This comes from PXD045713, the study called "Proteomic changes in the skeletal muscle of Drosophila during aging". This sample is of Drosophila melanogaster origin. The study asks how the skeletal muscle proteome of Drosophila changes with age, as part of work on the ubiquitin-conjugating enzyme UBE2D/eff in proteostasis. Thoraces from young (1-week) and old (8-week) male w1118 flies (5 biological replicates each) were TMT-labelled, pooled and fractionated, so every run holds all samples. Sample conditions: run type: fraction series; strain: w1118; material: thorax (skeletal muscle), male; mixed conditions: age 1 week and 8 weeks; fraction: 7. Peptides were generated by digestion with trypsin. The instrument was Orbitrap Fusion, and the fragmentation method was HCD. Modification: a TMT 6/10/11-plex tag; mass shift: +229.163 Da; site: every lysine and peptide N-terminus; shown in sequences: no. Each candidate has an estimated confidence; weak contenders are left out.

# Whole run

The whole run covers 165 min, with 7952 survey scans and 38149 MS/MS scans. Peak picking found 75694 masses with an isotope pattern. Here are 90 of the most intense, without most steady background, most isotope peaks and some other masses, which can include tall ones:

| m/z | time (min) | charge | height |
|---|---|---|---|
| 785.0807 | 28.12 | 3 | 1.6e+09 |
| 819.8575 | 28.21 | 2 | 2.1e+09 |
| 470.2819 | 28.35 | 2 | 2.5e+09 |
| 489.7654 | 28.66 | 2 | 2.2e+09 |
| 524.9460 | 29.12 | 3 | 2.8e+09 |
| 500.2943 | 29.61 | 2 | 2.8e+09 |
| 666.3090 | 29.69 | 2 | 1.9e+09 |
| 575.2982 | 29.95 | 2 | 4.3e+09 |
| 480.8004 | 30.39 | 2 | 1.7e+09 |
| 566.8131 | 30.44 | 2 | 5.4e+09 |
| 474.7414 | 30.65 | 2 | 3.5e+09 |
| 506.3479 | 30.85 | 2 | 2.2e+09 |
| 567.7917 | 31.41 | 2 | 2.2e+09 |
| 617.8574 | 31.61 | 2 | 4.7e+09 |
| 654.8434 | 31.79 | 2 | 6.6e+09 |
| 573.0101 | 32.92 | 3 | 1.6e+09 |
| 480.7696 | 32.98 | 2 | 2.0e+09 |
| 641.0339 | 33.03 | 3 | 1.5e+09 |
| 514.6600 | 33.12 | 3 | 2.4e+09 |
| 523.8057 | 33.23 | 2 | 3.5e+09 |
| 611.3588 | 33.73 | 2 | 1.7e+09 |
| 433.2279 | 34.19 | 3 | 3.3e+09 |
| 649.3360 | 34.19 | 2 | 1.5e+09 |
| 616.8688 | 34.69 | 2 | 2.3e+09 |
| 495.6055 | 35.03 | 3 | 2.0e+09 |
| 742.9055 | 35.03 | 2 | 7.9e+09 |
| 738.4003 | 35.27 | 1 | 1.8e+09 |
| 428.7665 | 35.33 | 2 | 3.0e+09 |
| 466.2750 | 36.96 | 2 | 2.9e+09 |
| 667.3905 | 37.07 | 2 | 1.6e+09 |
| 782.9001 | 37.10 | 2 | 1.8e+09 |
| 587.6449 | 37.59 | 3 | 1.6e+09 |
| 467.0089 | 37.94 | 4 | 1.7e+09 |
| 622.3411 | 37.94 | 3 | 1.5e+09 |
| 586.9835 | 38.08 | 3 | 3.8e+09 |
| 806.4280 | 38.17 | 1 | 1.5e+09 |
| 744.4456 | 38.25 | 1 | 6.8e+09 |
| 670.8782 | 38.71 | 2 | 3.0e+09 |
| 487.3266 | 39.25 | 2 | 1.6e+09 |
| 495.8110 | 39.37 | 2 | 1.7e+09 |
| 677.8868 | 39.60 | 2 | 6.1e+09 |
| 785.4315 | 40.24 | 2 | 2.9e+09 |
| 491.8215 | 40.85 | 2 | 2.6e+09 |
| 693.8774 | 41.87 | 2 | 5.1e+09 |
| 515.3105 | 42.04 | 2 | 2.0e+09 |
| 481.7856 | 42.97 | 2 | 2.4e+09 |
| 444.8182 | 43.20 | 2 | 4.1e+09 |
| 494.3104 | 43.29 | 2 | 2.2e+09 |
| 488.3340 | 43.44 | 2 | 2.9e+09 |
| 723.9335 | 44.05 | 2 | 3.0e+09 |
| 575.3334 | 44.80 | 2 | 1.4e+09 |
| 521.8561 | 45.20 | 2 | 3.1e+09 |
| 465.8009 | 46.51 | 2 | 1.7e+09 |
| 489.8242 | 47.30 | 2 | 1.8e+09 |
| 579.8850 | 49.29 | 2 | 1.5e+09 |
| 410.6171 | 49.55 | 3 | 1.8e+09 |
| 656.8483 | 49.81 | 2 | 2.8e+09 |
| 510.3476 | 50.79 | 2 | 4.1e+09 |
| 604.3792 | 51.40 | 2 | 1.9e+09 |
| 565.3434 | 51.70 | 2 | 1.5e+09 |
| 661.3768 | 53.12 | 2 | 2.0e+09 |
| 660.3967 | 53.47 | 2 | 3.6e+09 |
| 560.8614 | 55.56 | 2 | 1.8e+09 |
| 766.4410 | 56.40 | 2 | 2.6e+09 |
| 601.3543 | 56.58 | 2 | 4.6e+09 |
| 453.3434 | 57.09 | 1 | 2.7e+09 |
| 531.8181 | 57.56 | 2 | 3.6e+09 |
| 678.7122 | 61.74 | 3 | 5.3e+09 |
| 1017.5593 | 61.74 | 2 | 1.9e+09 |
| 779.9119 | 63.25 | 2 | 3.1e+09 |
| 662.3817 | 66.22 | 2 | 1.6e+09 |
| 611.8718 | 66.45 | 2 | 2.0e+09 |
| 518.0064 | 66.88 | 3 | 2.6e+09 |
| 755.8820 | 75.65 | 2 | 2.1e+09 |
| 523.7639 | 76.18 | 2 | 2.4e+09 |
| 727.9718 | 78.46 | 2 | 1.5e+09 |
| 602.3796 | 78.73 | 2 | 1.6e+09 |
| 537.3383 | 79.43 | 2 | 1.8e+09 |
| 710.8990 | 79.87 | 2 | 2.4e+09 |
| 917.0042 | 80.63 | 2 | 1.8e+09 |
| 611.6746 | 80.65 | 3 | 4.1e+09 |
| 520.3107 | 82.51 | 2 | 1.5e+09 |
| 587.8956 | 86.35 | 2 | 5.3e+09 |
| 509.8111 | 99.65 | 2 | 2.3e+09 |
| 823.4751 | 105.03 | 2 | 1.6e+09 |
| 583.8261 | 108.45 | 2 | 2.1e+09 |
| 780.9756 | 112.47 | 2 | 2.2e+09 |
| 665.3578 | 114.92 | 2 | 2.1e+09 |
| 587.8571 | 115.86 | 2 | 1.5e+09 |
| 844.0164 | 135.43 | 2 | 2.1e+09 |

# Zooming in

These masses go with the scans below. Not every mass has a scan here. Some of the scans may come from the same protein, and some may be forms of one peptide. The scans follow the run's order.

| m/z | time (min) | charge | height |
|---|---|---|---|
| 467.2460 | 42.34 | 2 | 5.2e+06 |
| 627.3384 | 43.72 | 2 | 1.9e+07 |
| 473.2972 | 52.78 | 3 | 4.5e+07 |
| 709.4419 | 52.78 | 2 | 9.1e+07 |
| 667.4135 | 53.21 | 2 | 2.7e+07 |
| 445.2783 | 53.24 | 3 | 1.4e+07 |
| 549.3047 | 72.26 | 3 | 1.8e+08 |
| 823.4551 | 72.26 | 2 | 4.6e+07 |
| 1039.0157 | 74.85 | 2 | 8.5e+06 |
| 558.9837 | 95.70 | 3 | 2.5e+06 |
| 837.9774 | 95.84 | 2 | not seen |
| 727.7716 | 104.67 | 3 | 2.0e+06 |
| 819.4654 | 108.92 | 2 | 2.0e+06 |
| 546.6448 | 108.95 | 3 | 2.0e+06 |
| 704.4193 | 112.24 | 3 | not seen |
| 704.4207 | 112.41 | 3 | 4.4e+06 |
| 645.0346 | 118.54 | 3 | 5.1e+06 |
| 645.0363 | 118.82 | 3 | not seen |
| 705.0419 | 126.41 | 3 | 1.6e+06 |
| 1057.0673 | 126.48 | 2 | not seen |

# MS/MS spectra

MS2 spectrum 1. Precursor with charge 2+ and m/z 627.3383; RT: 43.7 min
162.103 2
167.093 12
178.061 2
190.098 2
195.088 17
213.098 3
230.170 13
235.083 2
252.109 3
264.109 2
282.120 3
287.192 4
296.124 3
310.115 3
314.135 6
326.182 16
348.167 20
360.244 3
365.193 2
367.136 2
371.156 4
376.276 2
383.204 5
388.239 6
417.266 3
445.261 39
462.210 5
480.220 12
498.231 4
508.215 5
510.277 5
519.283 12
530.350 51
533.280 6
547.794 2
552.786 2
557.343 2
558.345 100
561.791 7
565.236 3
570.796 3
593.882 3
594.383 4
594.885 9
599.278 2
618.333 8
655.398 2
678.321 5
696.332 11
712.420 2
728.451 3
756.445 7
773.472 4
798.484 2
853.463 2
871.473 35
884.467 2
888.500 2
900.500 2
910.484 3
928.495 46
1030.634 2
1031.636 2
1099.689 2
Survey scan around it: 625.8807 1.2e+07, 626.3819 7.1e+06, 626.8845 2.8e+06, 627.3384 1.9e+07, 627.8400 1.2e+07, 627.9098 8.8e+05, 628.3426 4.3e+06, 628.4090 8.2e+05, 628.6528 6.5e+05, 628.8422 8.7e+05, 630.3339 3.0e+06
What each peak is:
167.093: internal GH-CO
195.088: internal GH
230.170: intact tag
252.109: internal GHG
287.192: b_1
296.124: internal PTD-H2O
310.115: internal DGH
314.135: internal PTD
326.182: y_3
360.244: a_2
365.193: y_4-H2O
367.136: internal DGHG
371.156: internal PTDG
383.204: y_4
388.239: b_2
417.266: a_3
445.261: b_3
480.220: y_5-H2O
498.231: y_5
508.215: internal PTDGH
530.350: a_4
533.280: b_9^2
552.786: b_10-H2O^2
558.345: b_4
561.791: b_10^2
565.236: internal PTDGHG
599.278: y_6
618.333: parent-H2O^2
655.398: b_5
678.321: y_7-H2O
696.332: y_7
728.451: a_6
756.445: b_6
853.463: b_7-H2O
871.473: b_7
900.500: a_8
910.484: b_8-H2O
928.495: b_8
Best match: GTGIPTDGHGL 99%
From: RE39339p (Pdpr, Q8MQN6)

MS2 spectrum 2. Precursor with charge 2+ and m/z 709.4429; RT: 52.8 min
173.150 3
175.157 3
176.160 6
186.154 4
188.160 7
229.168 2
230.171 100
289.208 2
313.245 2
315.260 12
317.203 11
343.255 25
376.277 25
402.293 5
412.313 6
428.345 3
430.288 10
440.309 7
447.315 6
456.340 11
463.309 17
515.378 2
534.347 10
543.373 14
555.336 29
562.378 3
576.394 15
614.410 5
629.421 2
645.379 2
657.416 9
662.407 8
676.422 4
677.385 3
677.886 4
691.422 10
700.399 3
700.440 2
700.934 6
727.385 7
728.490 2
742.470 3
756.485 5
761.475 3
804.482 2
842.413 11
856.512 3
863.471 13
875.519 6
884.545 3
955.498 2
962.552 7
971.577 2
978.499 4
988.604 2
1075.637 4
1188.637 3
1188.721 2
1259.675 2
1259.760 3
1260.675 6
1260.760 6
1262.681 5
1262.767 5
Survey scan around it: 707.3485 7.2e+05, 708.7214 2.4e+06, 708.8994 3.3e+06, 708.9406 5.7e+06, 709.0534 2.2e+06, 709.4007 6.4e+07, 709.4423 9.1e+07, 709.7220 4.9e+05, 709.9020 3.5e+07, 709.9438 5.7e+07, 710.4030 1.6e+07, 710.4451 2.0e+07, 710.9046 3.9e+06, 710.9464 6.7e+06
What each peak is:
230.171: intact tag
315.260: a_1
343.255: b_1
376.277: y_1
428.345: a_2
430.288: y_2-NH3
447.315: y_2
456.340: b_2
515.378: a_3
534.347: y_3
543.373: b_3
629.421: a_4
645.379: y_4-NH3
657.416: b_4
662.407: y_4
700.440: parent-H2O^2
700.934: parent-NH3^2
728.490: a_5
756.485: b_5
761.475: y_5
875.519: y_6
884.545: b_6
962.552: y_7
971.577: b_7
1075.637: y_8
Best match: LISNVQSAK 99%
From: Sulfhydryl oxidase (Alr, C0PVB3)

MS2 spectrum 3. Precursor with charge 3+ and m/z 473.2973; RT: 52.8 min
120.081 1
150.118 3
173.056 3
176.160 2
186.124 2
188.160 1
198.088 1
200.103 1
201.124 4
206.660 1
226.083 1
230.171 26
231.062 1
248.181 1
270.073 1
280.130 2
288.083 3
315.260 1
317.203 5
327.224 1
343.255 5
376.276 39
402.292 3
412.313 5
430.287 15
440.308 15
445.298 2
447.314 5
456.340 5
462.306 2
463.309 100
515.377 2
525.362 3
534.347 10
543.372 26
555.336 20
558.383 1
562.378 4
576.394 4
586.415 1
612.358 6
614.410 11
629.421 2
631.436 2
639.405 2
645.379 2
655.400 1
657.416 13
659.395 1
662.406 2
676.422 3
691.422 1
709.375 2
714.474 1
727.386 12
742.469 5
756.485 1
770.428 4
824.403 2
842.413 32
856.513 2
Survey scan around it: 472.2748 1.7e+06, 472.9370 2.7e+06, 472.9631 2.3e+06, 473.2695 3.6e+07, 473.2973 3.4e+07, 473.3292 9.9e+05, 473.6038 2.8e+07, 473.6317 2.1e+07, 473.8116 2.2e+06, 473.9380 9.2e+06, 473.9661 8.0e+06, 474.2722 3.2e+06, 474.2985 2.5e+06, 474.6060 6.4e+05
The same neutral mass as scan 2, at another charge and at about the same time. Recurring here: scan 2's b_2, b_3, b_4, b_5, y_1, y_2, y_3 and y_4.
What each peak is:
230.171: intact tag
315.260: a_1
343.255: b_1
376.276: y_1
430.287: y_2-NH3
447.314: y_2
456.340: b_2
515.377: a_3
525.362: b_3-H2O
534.347: y_3
543.372: b_3
629.421: a_4
639.405: b_4-H2O
645.379: y_4-NH3
657.416: b_4
662.406: y_4
756.485: b_5
Best match: LISNVQSAK 99%
From: Sulfhydryl oxidase (Alr, C0PVB3)

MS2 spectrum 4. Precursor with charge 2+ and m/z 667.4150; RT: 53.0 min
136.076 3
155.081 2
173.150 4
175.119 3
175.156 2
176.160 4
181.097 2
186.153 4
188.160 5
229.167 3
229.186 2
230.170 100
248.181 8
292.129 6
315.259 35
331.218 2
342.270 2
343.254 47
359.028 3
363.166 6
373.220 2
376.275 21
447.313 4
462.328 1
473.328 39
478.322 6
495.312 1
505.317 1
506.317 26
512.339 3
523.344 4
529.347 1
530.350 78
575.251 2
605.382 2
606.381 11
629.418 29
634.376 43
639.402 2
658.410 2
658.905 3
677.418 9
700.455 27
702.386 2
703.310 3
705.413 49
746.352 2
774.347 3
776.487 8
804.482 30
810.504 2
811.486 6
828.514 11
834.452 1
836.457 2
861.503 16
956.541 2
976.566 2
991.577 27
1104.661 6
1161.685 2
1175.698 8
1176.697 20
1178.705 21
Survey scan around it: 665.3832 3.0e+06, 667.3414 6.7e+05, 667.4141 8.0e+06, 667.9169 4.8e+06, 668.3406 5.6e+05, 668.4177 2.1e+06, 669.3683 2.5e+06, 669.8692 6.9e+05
What each peak is:
136.076: imm(Y)
155.081: internal GP
230.170: intact tag
292.129: internal YQ
315.259: a_1
343.254: b_1
363.166: internal YQA
376.275: y_1
473.328: y_2
478.322: a_2
506.317: b_2
512.339: y_3-H2O
530.350: y_3
606.381: a_3
629.418: y_4
634.376: b_3
658.410: parent-H2O^2
658.905: parent-NH3^2
677.418: a_4
700.455: y_5
705.413: b_4
776.487: a_5
804.482: b_5
811.486: y_6-NH3
828.514: y_6
861.503: b_6
991.577: y_7
Best match: IYQAVGPK 99%
From: NADH dehydrogenase [ubiquinone] 1 alpha subcomplex subunit 9, mitochondrial (CG6020-RA, A0A024E3A5)

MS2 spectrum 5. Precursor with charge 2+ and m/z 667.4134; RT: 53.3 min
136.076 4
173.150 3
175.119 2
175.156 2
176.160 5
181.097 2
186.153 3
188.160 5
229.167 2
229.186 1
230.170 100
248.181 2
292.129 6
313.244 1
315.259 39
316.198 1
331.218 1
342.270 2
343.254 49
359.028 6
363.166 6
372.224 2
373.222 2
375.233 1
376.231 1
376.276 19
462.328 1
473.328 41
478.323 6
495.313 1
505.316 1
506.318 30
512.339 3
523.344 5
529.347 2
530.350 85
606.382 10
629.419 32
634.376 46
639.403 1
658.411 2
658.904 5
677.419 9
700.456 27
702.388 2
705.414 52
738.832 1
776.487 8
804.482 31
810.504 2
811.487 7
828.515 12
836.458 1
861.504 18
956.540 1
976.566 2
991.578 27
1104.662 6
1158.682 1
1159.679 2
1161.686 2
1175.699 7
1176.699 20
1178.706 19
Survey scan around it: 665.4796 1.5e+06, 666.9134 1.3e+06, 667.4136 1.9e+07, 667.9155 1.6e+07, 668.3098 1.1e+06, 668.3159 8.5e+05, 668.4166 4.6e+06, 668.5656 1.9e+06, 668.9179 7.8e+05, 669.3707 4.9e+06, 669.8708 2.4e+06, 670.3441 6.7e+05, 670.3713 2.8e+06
The same precursor as scan 4 and at about the same time. Shared peaks include that scan's b_6, y_1, y_2, y_3, y_4, y_5, y_6 and y_7.
What each peak is:
136.076: imm(Y)
230.170: intact tag
292.129: internal YQ
315.259: a_1
343.254: b_1
363.166: internal YQA
376.276: y_1
473.328: y_2
478.323: a_2
506.318: b_2
512.339: y_3-H2O
530.350: y_3
606.382: a_3
629.419: y_4
634.376: b_3
658.411: parent-H2O^2
658.904: parent-NH3^2
677.419: a_4
700.456: y_5
705.414: b_4
776.487: a_5
804.482: b_5
811.487: y_6-NH3
828.515: y_6
861.504: b_6
991.578: y_7
Best match: IYQAVGPK 99%
From: NADH dehydrogenase [ubiquinone] 1 alpha subcomplex subunit 9, mitochondrial (CG6020-RA, A0A024E3A5)

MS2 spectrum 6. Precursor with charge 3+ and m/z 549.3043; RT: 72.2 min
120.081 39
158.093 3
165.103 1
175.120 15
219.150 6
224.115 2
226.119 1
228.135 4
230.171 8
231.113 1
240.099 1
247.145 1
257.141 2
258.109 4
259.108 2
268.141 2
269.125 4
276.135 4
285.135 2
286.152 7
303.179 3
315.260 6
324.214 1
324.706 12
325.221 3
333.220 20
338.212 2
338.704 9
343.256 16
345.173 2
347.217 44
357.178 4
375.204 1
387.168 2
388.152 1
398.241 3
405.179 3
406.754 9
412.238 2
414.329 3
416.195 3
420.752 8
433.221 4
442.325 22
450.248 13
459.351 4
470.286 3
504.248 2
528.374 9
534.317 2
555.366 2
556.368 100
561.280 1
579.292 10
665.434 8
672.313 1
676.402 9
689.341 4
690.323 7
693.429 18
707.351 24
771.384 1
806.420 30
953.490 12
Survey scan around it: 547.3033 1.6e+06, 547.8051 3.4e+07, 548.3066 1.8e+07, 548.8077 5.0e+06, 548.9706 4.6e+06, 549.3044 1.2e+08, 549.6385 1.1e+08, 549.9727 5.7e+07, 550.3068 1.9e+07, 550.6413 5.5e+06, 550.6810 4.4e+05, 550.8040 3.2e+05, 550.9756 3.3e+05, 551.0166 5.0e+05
What each peak is:
120.081: imm(F)
158.093: y_1-NH3
175.120: y_1
219.150: internal FV-CO
228.135: internal VQ
230.171: intact tag
240.099: internal QE-H2O
247.145: internal FV
257.141: internal HF-CO
258.109: internal QE
276.135: internal FQ
285.135: internal HF
286.152: y_2-NH3
303.179: y_2
315.260: a_1
338.212: b_4-H2O^2
338.704: b_4-NH3^2
343.256: b_1
345.173: y_5-H2O^2
347.217: b_4^2
357.178: internal VQE
375.204: internal FVQ
387.168: internal QEF-H2O
405.179: internal QEF
412.238: b_5-NH3^2
414.329: a_2
420.752: b_5^2
433.221: y_3-NH3
442.325: b_2
450.248: y_3
470.286: b_6^2
504.248: internal FVQE
528.374: a_3
534.317: b_7^2
556.368: b_3
561.280: y_4-H2O
579.292: y_4
665.434: a_4
676.402: b_4-NH3
689.341: y_5-H2O
690.323: y_5-NH3
693.429: b_4
707.351: y_5
806.420: y_6
953.490: y_7
Best match: LVNHFVQEFQR 99%
From: Heat shock 70 kDa protein cognate 1 (Hsc70-1, P29843)

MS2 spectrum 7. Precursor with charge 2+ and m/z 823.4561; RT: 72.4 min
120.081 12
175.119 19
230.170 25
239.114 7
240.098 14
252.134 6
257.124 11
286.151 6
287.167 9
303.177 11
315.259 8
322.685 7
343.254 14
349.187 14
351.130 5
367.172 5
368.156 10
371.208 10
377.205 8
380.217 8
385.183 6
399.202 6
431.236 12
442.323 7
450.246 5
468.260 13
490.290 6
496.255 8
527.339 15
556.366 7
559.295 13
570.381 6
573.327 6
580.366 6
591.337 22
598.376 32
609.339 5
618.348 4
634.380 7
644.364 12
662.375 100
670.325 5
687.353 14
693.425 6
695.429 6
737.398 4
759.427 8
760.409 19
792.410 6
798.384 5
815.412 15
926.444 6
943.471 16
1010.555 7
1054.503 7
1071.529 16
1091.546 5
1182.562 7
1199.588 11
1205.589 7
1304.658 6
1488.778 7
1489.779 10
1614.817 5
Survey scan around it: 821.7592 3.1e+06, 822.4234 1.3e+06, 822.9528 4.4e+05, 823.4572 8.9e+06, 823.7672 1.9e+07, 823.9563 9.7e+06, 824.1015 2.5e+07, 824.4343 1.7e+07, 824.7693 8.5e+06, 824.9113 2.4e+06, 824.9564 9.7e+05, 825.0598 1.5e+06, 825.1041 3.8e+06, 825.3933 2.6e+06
The same neutral mass as scan 6, in a different charge state and at about the same time. Shared peaks include that scan's b_1, b_2, b_3, b_4, y_1, y_2 and y_3.
What each peak is:
120.081: imm(F)
175.119: y_1
230.170: intact tag
286.151: y_2-NH3
303.177: y_2
315.259: a_1
343.254: b_1
442.323: b_2
450.246: y_3
556.366: b_3
693.425: b_4
Best match: LVNHFVQEFQR 90%
From: Heat shock 70 kDa protein cognate 1 (Hsc70-1, P29843)
Further peaks fit a co-eluting peptide: M[+15.9949]LTAPPPGFLQQQQQQQQR [z=3] - y_3 431.236, b_2 490.290, y_4 559.295, b_3 591.337, b_4 662.375, y_5 687.353, b_5 759.427, y_6 815.412, y_7 943.471, b_8 1010.555, y_8 1071.529, y_9 1199.588

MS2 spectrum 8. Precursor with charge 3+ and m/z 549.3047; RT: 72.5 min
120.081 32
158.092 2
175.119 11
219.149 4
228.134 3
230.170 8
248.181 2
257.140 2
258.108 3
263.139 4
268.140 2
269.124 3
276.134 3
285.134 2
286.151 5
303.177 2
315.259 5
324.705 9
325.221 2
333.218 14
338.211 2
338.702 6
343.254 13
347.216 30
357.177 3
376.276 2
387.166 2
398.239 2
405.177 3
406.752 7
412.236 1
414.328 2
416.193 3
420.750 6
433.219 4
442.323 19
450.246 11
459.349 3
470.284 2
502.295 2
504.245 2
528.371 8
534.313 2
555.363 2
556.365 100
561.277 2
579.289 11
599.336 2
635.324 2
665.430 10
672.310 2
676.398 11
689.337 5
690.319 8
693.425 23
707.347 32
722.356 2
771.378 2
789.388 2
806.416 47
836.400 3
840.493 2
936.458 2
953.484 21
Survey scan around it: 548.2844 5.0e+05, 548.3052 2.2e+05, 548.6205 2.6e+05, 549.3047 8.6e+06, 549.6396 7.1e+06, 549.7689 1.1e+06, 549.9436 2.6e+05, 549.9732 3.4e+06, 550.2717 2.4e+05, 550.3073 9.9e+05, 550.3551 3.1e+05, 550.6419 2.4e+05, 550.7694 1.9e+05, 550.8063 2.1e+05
The same precursor as scan 6 and at about the same time. Shared peaks include scan 6's b_7^2, y_1, y_2, y_3, y_4, y_5, y_6 and y_7.
What each peak is:
120.081: imm(F)
158.092: y_1-NH3
175.119: y_1
228.134: internal VQ
230.170: intact tag
257.140: internal HF-CO
258.108: internal QE
276.134: internal FQ
285.134: internal HF
286.151: y_2-NH3
303.177: y_2
315.259: a_1
338.211: b_4-H2O^2
338.702: b_4-NH3^2
343.254: b_1
347.216: b_4^2
357.177: internal VQE
387.166: internal QEF-H2O
405.177: internal QEF
412.236: b_5-NH3^2
414.328: a_2
420.750: b_5^2
433.219: y_3-NH3
442.323: b_2
450.246: y_3
470.284: b_6^2
504.245: internal FVQE
528.371: a_3
534.313: b_7^2
556.365: b_3
561.277: y_4-H2O
579.289: y_4
665.430: a_4
676.398: b_4-NH3
689.337: y_5-H2O
690.319: y_5-NH3
693.425: b_4
707.347: y_5
789.388: y_6-NH3
806.416: y_6
840.493: b_5
936.458: y_7-NH3
953.484: y_7
Best match: LVNHFVQEFQR 99%
From: Heat shock 70 kDa protein cognate 1 (Hsc70-1, P29843)

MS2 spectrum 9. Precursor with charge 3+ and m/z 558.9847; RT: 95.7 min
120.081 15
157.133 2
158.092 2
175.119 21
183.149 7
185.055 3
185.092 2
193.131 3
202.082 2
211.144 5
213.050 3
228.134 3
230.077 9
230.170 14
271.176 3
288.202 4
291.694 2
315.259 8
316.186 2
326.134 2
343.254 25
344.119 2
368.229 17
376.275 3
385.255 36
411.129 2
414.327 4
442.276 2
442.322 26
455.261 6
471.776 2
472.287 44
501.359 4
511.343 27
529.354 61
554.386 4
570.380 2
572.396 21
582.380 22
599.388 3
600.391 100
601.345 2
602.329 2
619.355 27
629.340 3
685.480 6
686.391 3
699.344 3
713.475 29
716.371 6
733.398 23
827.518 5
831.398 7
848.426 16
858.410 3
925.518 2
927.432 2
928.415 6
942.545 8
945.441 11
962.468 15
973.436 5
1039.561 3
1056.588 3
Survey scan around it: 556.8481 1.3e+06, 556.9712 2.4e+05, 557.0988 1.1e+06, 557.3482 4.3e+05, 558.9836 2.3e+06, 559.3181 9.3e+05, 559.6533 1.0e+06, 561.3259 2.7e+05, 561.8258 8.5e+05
What each peak is:
120.081: imm(F)
158.092: y_1-NH3
175.119: y_1
183.149: internal PI-CO
185.092: internal SP
193.131: y_3^2
202.082: internal ND-CO
211.144: internal PI
228.134: y_4-NH3^2
230.077: internal ND
230.170: intact tag
271.176: y_2-NH3
288.202: y_2
315.259: a_1
343.254: b_1
344.119: internal NDN
368.229: y_3-NH3
385.255: y_3
414.327: a_2
442.322: b_2
455.261: y_4-NH3
472.287: y_4
501.359: a_3
511.343: b_3-H2O
529.354: b_3
572.396: a_4
582.380: b_4-H2O
600.391: b_4
601.345: y_5-H2O
602.329: y_5-NH3
619.355: y_5
685.480: a_5
713.475: b_5
716.371: y_6-NH3
733.398: y_6
827.518: b_6
831.398: y_7-NH3
848.426: y_7
925.518: b_7-NH3
942.545: b_7
945.441: y_8-NH3
962.468: y_8
1039.561: b_8-NH3
1056.588: b_8
Best match: LVSALNDNFSPIR 99%
From: Lipid storage droplets surface-binding protein 1 (Lsd-1, Q9VCI3)

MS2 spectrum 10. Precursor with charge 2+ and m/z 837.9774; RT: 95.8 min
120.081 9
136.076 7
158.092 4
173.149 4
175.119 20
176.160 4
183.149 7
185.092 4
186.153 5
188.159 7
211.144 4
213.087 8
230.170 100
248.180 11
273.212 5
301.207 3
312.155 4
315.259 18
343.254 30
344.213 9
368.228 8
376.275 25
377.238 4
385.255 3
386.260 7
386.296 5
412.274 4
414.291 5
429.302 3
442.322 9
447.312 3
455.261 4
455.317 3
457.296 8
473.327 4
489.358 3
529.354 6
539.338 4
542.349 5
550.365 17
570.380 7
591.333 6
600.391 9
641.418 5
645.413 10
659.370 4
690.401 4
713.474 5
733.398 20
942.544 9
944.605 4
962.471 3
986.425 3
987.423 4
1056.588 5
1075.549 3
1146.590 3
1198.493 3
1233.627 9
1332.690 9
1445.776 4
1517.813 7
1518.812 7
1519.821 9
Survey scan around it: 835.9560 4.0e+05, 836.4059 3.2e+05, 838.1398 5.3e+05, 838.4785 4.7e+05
The same neutral mass as scan 9, in a different charge state and at about the same time. Recurring here: scan 9's b_4, b_5, b_7, b_8, y_1, y_3, y_6 and y_8.
What each peak is:
120.081: imm(F)
158.092: y_1-NH3
175.119: y_1
230.170: intact tag
315.259: a_1
343.254: b_1
368.228: y_3-NH3
385.255: y_3
442.322: b_2
455.261: y_4-NH3
529.354: b_3
600.391: b_4
713.474: b_5
733.398: y_6
942.544: b_7
962.471: y_8
1056.588: b_8
1075.549: y_9
1146.590: y_10
1233.627: y_11
1332.690: y_12
Best match: LVSALNDNFSPIR 90%
From: Lipid storage droplets surface-binding protein 1 (Lsd-1, Q9VCI3)

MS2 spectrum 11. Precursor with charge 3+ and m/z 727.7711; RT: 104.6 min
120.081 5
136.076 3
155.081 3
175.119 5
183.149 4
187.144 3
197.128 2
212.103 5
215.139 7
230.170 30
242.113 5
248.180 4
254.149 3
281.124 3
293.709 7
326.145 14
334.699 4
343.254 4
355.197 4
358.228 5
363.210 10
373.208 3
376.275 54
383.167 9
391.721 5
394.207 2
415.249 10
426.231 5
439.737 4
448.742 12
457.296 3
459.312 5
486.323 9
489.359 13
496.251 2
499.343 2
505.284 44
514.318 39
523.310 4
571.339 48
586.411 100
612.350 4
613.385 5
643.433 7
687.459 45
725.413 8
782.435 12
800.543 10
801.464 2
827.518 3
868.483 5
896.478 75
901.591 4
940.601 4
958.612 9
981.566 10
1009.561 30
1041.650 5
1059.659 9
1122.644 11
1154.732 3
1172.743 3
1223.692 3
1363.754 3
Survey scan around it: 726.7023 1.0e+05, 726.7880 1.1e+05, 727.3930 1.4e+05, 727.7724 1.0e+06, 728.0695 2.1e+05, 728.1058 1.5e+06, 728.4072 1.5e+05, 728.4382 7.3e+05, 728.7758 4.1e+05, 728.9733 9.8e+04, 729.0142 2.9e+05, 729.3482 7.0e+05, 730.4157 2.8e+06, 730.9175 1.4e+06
What each peak is:
155.081: internal GP
187.144: internal LT-CO
197.128: internal LT-H2O
212.103: internal GPG
215.139: internal LT
230.170: intact tag
254.149: internal VGP
293.709: y_3^2
326.145: internal PGGN
358.228: b_2
373.208: internal LTGT
376.275: y_1
415.249: b_3
486.323: a_4
489.359: y_2
514.318: b_4
571.339: b_5
586.411: y_3
687.459: y_4
725.413: b_7
782.435: b_8
800.543: y_5
868.483: a_9
896.478: b_9
901.591: y_6
940.601: y_7-H2O
958.612: y_7
981.566: a_10
1009.561: b_10
1041.650: y_8-H2O
1059.659: y_8
1122.644: b_11
1154.732: y_9-H2O
1172.743: y_9
1223.692: b_12
1363.754: b_14-H2O
Best match: GAGVGPGGNILTGTLTPIK 99%
From: Sin3A-associated protein 130, isoform C (Sap130, Q8IQI0)

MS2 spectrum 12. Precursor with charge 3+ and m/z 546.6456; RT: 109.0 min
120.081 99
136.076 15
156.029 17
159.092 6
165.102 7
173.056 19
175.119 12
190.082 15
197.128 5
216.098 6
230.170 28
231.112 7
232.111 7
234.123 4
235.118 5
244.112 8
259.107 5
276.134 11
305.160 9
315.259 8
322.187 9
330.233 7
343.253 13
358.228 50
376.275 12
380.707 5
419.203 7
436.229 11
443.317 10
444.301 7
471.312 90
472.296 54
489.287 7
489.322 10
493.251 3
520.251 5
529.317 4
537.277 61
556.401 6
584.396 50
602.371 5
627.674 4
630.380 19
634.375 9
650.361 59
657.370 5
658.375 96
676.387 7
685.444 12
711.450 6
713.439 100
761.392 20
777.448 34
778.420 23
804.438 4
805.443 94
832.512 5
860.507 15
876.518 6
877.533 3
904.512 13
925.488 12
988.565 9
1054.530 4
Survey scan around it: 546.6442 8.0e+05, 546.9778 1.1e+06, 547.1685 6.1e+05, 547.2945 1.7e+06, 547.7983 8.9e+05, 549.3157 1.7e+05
What each peak is:
120.081: imm(F)
175.119: y_1
216.098: internal TN
230.170: intact tag
276.134: internal FQ
305.160: y_2-NH3
322.187: y_2
330.233: a_1
358.228: b_1
380.707: y_6-H2O^2
419.203: y_3-NH3
436.229: y_3
443.317: a_2
471.312: b_2
520.251: y_4-NH3
537.277: y_4
556.401: a_3
584.396: b_3
650.361: y_5
685.444: a_4
713.439: b_4
761.392: y_6-NH3
778.420: y_6
832.512: a_5
860.507: b_5
925.488: y_7
988.565: b_6
1054.530: y_8
Best match: QLLEFQITNFR 99%
From: Calcium-dependent secretion activator (Cadps, Q9NHE5)

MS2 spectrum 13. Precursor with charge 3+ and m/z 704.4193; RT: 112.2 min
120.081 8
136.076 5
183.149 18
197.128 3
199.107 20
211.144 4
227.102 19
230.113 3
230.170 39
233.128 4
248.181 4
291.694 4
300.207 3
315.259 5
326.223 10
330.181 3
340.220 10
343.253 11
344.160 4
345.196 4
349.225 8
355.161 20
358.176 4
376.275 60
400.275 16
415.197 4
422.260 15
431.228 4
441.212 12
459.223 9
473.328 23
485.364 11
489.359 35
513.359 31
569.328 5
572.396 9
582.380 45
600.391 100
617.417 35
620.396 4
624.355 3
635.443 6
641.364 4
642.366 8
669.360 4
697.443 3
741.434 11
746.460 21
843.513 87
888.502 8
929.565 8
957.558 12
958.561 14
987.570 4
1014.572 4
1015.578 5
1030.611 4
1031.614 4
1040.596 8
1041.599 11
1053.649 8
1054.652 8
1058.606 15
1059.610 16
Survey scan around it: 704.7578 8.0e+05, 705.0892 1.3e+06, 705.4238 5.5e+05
What each peak is:
136.076: imm(Y)
183.149: internal PI-CO
199.107: internal TP
211.144: internal PI
227.102: internal PE
230.170: intact tag
315.259: a_1
343.253: b_1
355.161: internal PEQ
358.176: internal PPY
376.275: y_1
400.275: b_2
422.260: y_5^2
459.223: internal PPYT
485.364: a_3
489.359: y_2
513.359: b_3
572.396: a_4
582.380: b_4-H2O
600.391: b_4
617.417: y_3
669.360: internal PPYTPI
697.443: b_5
746.460: y_4
843.513: y_5
929.565: a_7
957.558: b_7
958.561: b_7 13C
1030.611: a_8
1031.614: a_8 13C
1040.596: b_8-H2O
1053.649: y_7
1054.652: y_7 13C
1058.606: b_8
1059.610: b_8 13C
Best match: LGLSPPYTPIPEQLK 99%
From: Spermathreecae, isoform F (sp3, Q0KI33)

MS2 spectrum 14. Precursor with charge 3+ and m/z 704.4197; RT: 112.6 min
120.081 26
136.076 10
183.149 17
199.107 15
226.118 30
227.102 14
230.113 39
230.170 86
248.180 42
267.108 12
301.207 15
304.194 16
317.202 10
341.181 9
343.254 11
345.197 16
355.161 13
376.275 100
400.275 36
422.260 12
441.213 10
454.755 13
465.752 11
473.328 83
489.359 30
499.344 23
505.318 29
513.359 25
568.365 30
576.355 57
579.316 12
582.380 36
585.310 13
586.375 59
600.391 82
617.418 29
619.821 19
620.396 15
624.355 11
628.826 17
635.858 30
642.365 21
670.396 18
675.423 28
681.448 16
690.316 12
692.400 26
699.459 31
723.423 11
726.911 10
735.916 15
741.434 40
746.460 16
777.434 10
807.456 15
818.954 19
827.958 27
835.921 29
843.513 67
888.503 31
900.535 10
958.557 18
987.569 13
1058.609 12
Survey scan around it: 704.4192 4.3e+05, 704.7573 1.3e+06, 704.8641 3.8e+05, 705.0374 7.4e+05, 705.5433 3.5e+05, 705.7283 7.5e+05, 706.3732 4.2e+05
The same precursor as scan 13 and at about the same time. Recurring here: that scan's b_4, b_8, y_1, y_2, y_3, y_4, y_5 and y_5^2.
What each peak is:
136.076: imm(Y)
230.170: intact tag
343.254: b_1
355.161: internal PEQ
376.275: y_1
400.275: b_2
422.260: y_5^2
489.359: y_2
513.359: b_3
582.380: b_4-H2O
600.391: b_4
617.418: y_3
746.460: y_4
843.513: y_5
1058.609: b_8
Best match: LGLSPPYTPIPEQLK 99%
From: Spermathreecae, isoform F (sp3, Q0KI33)

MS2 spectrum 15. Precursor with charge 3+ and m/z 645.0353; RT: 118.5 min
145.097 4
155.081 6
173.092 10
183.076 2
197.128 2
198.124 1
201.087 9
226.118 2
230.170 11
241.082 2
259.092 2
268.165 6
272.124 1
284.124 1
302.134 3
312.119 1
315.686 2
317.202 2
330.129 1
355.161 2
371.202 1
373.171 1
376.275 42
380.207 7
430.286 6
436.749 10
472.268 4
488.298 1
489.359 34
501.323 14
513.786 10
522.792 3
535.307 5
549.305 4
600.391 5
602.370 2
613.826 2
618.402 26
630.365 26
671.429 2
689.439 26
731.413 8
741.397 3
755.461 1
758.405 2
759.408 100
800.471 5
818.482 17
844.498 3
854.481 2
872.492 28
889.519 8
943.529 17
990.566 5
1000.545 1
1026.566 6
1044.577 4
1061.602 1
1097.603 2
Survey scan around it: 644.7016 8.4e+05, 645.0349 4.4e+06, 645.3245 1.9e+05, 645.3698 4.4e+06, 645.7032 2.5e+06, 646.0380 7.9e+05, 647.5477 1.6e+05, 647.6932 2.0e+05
What each peak is:
145.097: internal AT-CO
155.081: internal AT-H2O
173.092: internal AT
183.076: internal AE-H2O
201.087: internal AE
230.170: intact tag
241.082: internal EE-H2O
259.092: internal EE
272.124: internal AEA
284.124: internal TAE-H2O
302.134: internal TAE
312.119: internal AEE-H2O
317.202: b_1
330.129: internal AEE
373.171: internal ATAE
376.275: y_1
430.286: b_2
436.749: y_6-NH3^2
489.359: y_2
501.323: b_3
522.792: y_8-NH3^2
600.391: y_3-H2O
602.370: a_4
618.402: y_3
630.365: b_4
671.429: y_4-H2O
689.439: y_4
731.413: a_5
741.397: b_5-H2O
759.408: b_5
800.471: y_5-H2O
818.482: y_5
844.498: a_6
854.481: b_6-H2O
872.492: b_6
889.519: y_6
943.529: b_7
990.566: y_7
1026.566: b_8-H2O
1044.577: b_8
1061.602: y_8
1097.603: b_9-H2O
Best match: SLAEELATAEAELK 99%
From: Anoctamin (wwk, Q9V416)

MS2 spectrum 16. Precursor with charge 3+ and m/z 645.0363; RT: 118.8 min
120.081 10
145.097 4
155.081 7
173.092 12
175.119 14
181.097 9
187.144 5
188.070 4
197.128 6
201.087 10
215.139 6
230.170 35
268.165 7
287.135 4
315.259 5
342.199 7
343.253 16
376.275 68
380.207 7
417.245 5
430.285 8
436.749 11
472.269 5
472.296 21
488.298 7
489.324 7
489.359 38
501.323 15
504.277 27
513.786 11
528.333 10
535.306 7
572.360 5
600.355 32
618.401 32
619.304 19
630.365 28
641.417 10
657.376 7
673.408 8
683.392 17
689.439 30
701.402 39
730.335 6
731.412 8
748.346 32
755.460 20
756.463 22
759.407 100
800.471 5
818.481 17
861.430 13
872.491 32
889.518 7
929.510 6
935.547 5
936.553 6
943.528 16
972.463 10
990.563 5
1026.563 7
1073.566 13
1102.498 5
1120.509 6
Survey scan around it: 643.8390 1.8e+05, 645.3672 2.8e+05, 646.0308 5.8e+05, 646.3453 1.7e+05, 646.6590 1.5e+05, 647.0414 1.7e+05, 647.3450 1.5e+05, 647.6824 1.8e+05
The same precursor as scan 15 and at about the same time. The peaks in common include scan 15's b_7, y_1, y_2, y_3, y_4, y_5, y_6 and y_7.
What each peak is:
145.097: internal AT-CO
155.081: internal AT-H2O
173.092: internal AT
201.087: internal AE
230.170: intact tag
376.275: y_1
430.285: b_2
436.749: y_6-NH3^2
489.359: y_2
501.323: b_3
618.401: y_3
630.365: b_4
689.439: y_4
731.412: a_5
759.407: b_5
800.471: y_5-H2O
818.481: y_5
872.491: b_6
889.518: y_6
943.528: b_7
990.563: y_7
1026.563: b_8-H2O
Best match: SLAEELATAEAELK 98%
From: Anoctamin (wwk, Q9V416)

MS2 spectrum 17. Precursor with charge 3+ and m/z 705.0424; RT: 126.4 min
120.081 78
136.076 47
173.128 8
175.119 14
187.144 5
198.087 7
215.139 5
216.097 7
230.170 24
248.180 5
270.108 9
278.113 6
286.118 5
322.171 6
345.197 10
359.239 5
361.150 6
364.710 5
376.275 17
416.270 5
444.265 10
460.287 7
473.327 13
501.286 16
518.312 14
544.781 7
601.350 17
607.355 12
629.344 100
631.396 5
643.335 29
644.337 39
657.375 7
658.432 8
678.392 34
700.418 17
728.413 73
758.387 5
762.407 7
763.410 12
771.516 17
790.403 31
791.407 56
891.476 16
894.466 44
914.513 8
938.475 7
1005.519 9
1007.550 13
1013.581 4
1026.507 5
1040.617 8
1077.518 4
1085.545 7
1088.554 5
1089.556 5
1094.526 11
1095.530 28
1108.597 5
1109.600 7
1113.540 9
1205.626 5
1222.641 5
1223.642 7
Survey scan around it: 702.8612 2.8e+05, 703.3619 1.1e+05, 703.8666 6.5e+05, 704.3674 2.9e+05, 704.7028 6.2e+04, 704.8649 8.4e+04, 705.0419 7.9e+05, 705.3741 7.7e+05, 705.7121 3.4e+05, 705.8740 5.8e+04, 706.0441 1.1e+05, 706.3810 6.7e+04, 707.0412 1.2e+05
What each peak is:
120.081: imm(F)
136.076: imm(Y)
175.119: y_1
187.144: internal TL-CO
198.087: internal NT-H2O
215.139: internal TL
216.097: internal NT
230.170: intact tag
278.113: internal YN
345.197: b_1
359.239: y_3
416.270: a_2
444.265: b_2
460.287: y_4
501.286: b_3
601.350: a_4
607.355: y_5
629.344: b_4
678.392: y_6
700.418: a_5
728.413: b_5
891.476: b_6
894.466: y_8
1005.519: b_7
1007.550: y_9
1088.554: b_8-H2O
1089.556: b_8-H2O 13C
1108.597: y_10
1222.641: y_11
1223.642: y_11 13C
Best match: DVGQVYNTLTDAFTAIR 99%
From: Folylpolyglutamate synthase (Fpgs1, Q9VYL1)

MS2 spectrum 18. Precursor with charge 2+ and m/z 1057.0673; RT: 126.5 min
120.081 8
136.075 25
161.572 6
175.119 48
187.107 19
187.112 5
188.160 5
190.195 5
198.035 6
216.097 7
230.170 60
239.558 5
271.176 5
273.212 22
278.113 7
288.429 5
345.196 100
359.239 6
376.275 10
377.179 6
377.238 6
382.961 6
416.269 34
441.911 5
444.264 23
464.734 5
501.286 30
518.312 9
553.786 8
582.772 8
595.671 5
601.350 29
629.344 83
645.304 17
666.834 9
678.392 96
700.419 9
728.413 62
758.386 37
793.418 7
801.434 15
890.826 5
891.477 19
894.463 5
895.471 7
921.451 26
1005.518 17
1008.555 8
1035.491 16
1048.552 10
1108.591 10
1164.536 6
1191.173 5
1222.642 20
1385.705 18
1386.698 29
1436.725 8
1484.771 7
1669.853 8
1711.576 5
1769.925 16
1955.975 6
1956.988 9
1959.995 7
The same neutral mass as scan 17, at another charge and at about the same time. The peaks in common include that scan's b_6, b_7, y_1, y_3, y_6, y_8, y_10 and y_11.
What each peak is:
120.081: imm(F)
136.075: imm(Y)
175.119: y_1
216.097: internal NT
230.170: intact tag
271.176: y_2-NH3
278.113: internal YN
345.196: b_1
359.239: y_3
377.179: internal VYN
416.269: a_2
444.264: b_2
501.286: b_3
601.350: a_4
629.344: b_4
678.392: y_6
700.419: a_5
728.413: b_5
793.418: y_7
891.477: b_6
894.463: y_8
1005.518: b_7
1048.552: parent-NH3^2
1108.591: y_10
1222.642: y_11
1385.705: y_12
1386.698: y_12 13C
1484.771: y_13
1669.853: y_15
Best match: DVGQVYNTLTDAFTAIR 90%
From: Folylpolyglutamate synthase (Fpgs1, Q9VYL1)

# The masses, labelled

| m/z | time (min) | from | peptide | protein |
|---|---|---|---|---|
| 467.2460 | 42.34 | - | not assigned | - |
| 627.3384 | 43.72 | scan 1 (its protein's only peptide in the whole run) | GTGIPTDGHGL | Pdpr (rests on one peptide) |
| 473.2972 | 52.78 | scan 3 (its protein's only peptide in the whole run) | LISNVQSAK | Alr (rests on one peptide) |
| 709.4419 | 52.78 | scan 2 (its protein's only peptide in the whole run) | LISNVQSAK | Alr (rests on one peptide) |
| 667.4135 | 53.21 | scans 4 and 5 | IYQAVGPK | NADH dehydrogenase [ubiquinone] 1 alpha subcomplex subunit 9, mitochondrial (A0A024E3A5) |
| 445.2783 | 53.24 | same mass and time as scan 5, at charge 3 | IYQAVGPK | NADH dehydrogenase [ubiquinone] 1 alpha subcomplex subunit 9, mitochondrial (A0A024E3A5) |
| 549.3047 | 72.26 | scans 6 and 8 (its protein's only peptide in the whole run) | LVNHFVQEFQR | Hsc70-1 (rests on one peptide) |
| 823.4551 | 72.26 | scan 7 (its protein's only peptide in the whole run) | LVNHFVQEFQR | Hsc70-1 (rests on one peptide) |
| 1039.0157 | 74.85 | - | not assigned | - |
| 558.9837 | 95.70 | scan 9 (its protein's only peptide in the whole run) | LVSALNDNFSPIR | Lsd-1 (rests on one peptide) |
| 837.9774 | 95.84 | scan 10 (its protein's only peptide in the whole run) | LVSALNDNFSPIR | Lsd-1 (rests on one peptide) |
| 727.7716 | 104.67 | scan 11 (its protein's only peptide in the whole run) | GAGVGPGGNILTGTLTPIK | Sap130 (rests on one peptide) |
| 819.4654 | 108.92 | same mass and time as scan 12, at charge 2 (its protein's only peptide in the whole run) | QLLEFQITNFR | Cadps (rests on one peptide) |
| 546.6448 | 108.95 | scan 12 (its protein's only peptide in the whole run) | QLLEFQITNFR | Cadps (rests on one peptide) |
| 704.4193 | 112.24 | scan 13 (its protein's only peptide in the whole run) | LGLSPPYTPIPEQLK | sp3 (rests on one peptide) |
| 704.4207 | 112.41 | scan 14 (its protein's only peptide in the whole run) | LGLSPPYTPIPEQLK | sp3 (rests on one peptide) |
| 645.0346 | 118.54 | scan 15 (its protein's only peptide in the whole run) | SLAEELATAEAELK | wwk (rests on one peptide) |
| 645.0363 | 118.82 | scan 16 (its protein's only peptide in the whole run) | SLAEELATAEAELK | wwk (rests on one peptide) |
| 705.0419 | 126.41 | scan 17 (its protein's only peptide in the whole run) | DVGQVYNTLTDAFTAIR | Fpgs1 (rests on one peptide) |
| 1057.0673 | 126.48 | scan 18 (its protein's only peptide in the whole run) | DVGQVYNTLTDAFTAIR | Fpgs1 (rests on one peptide) |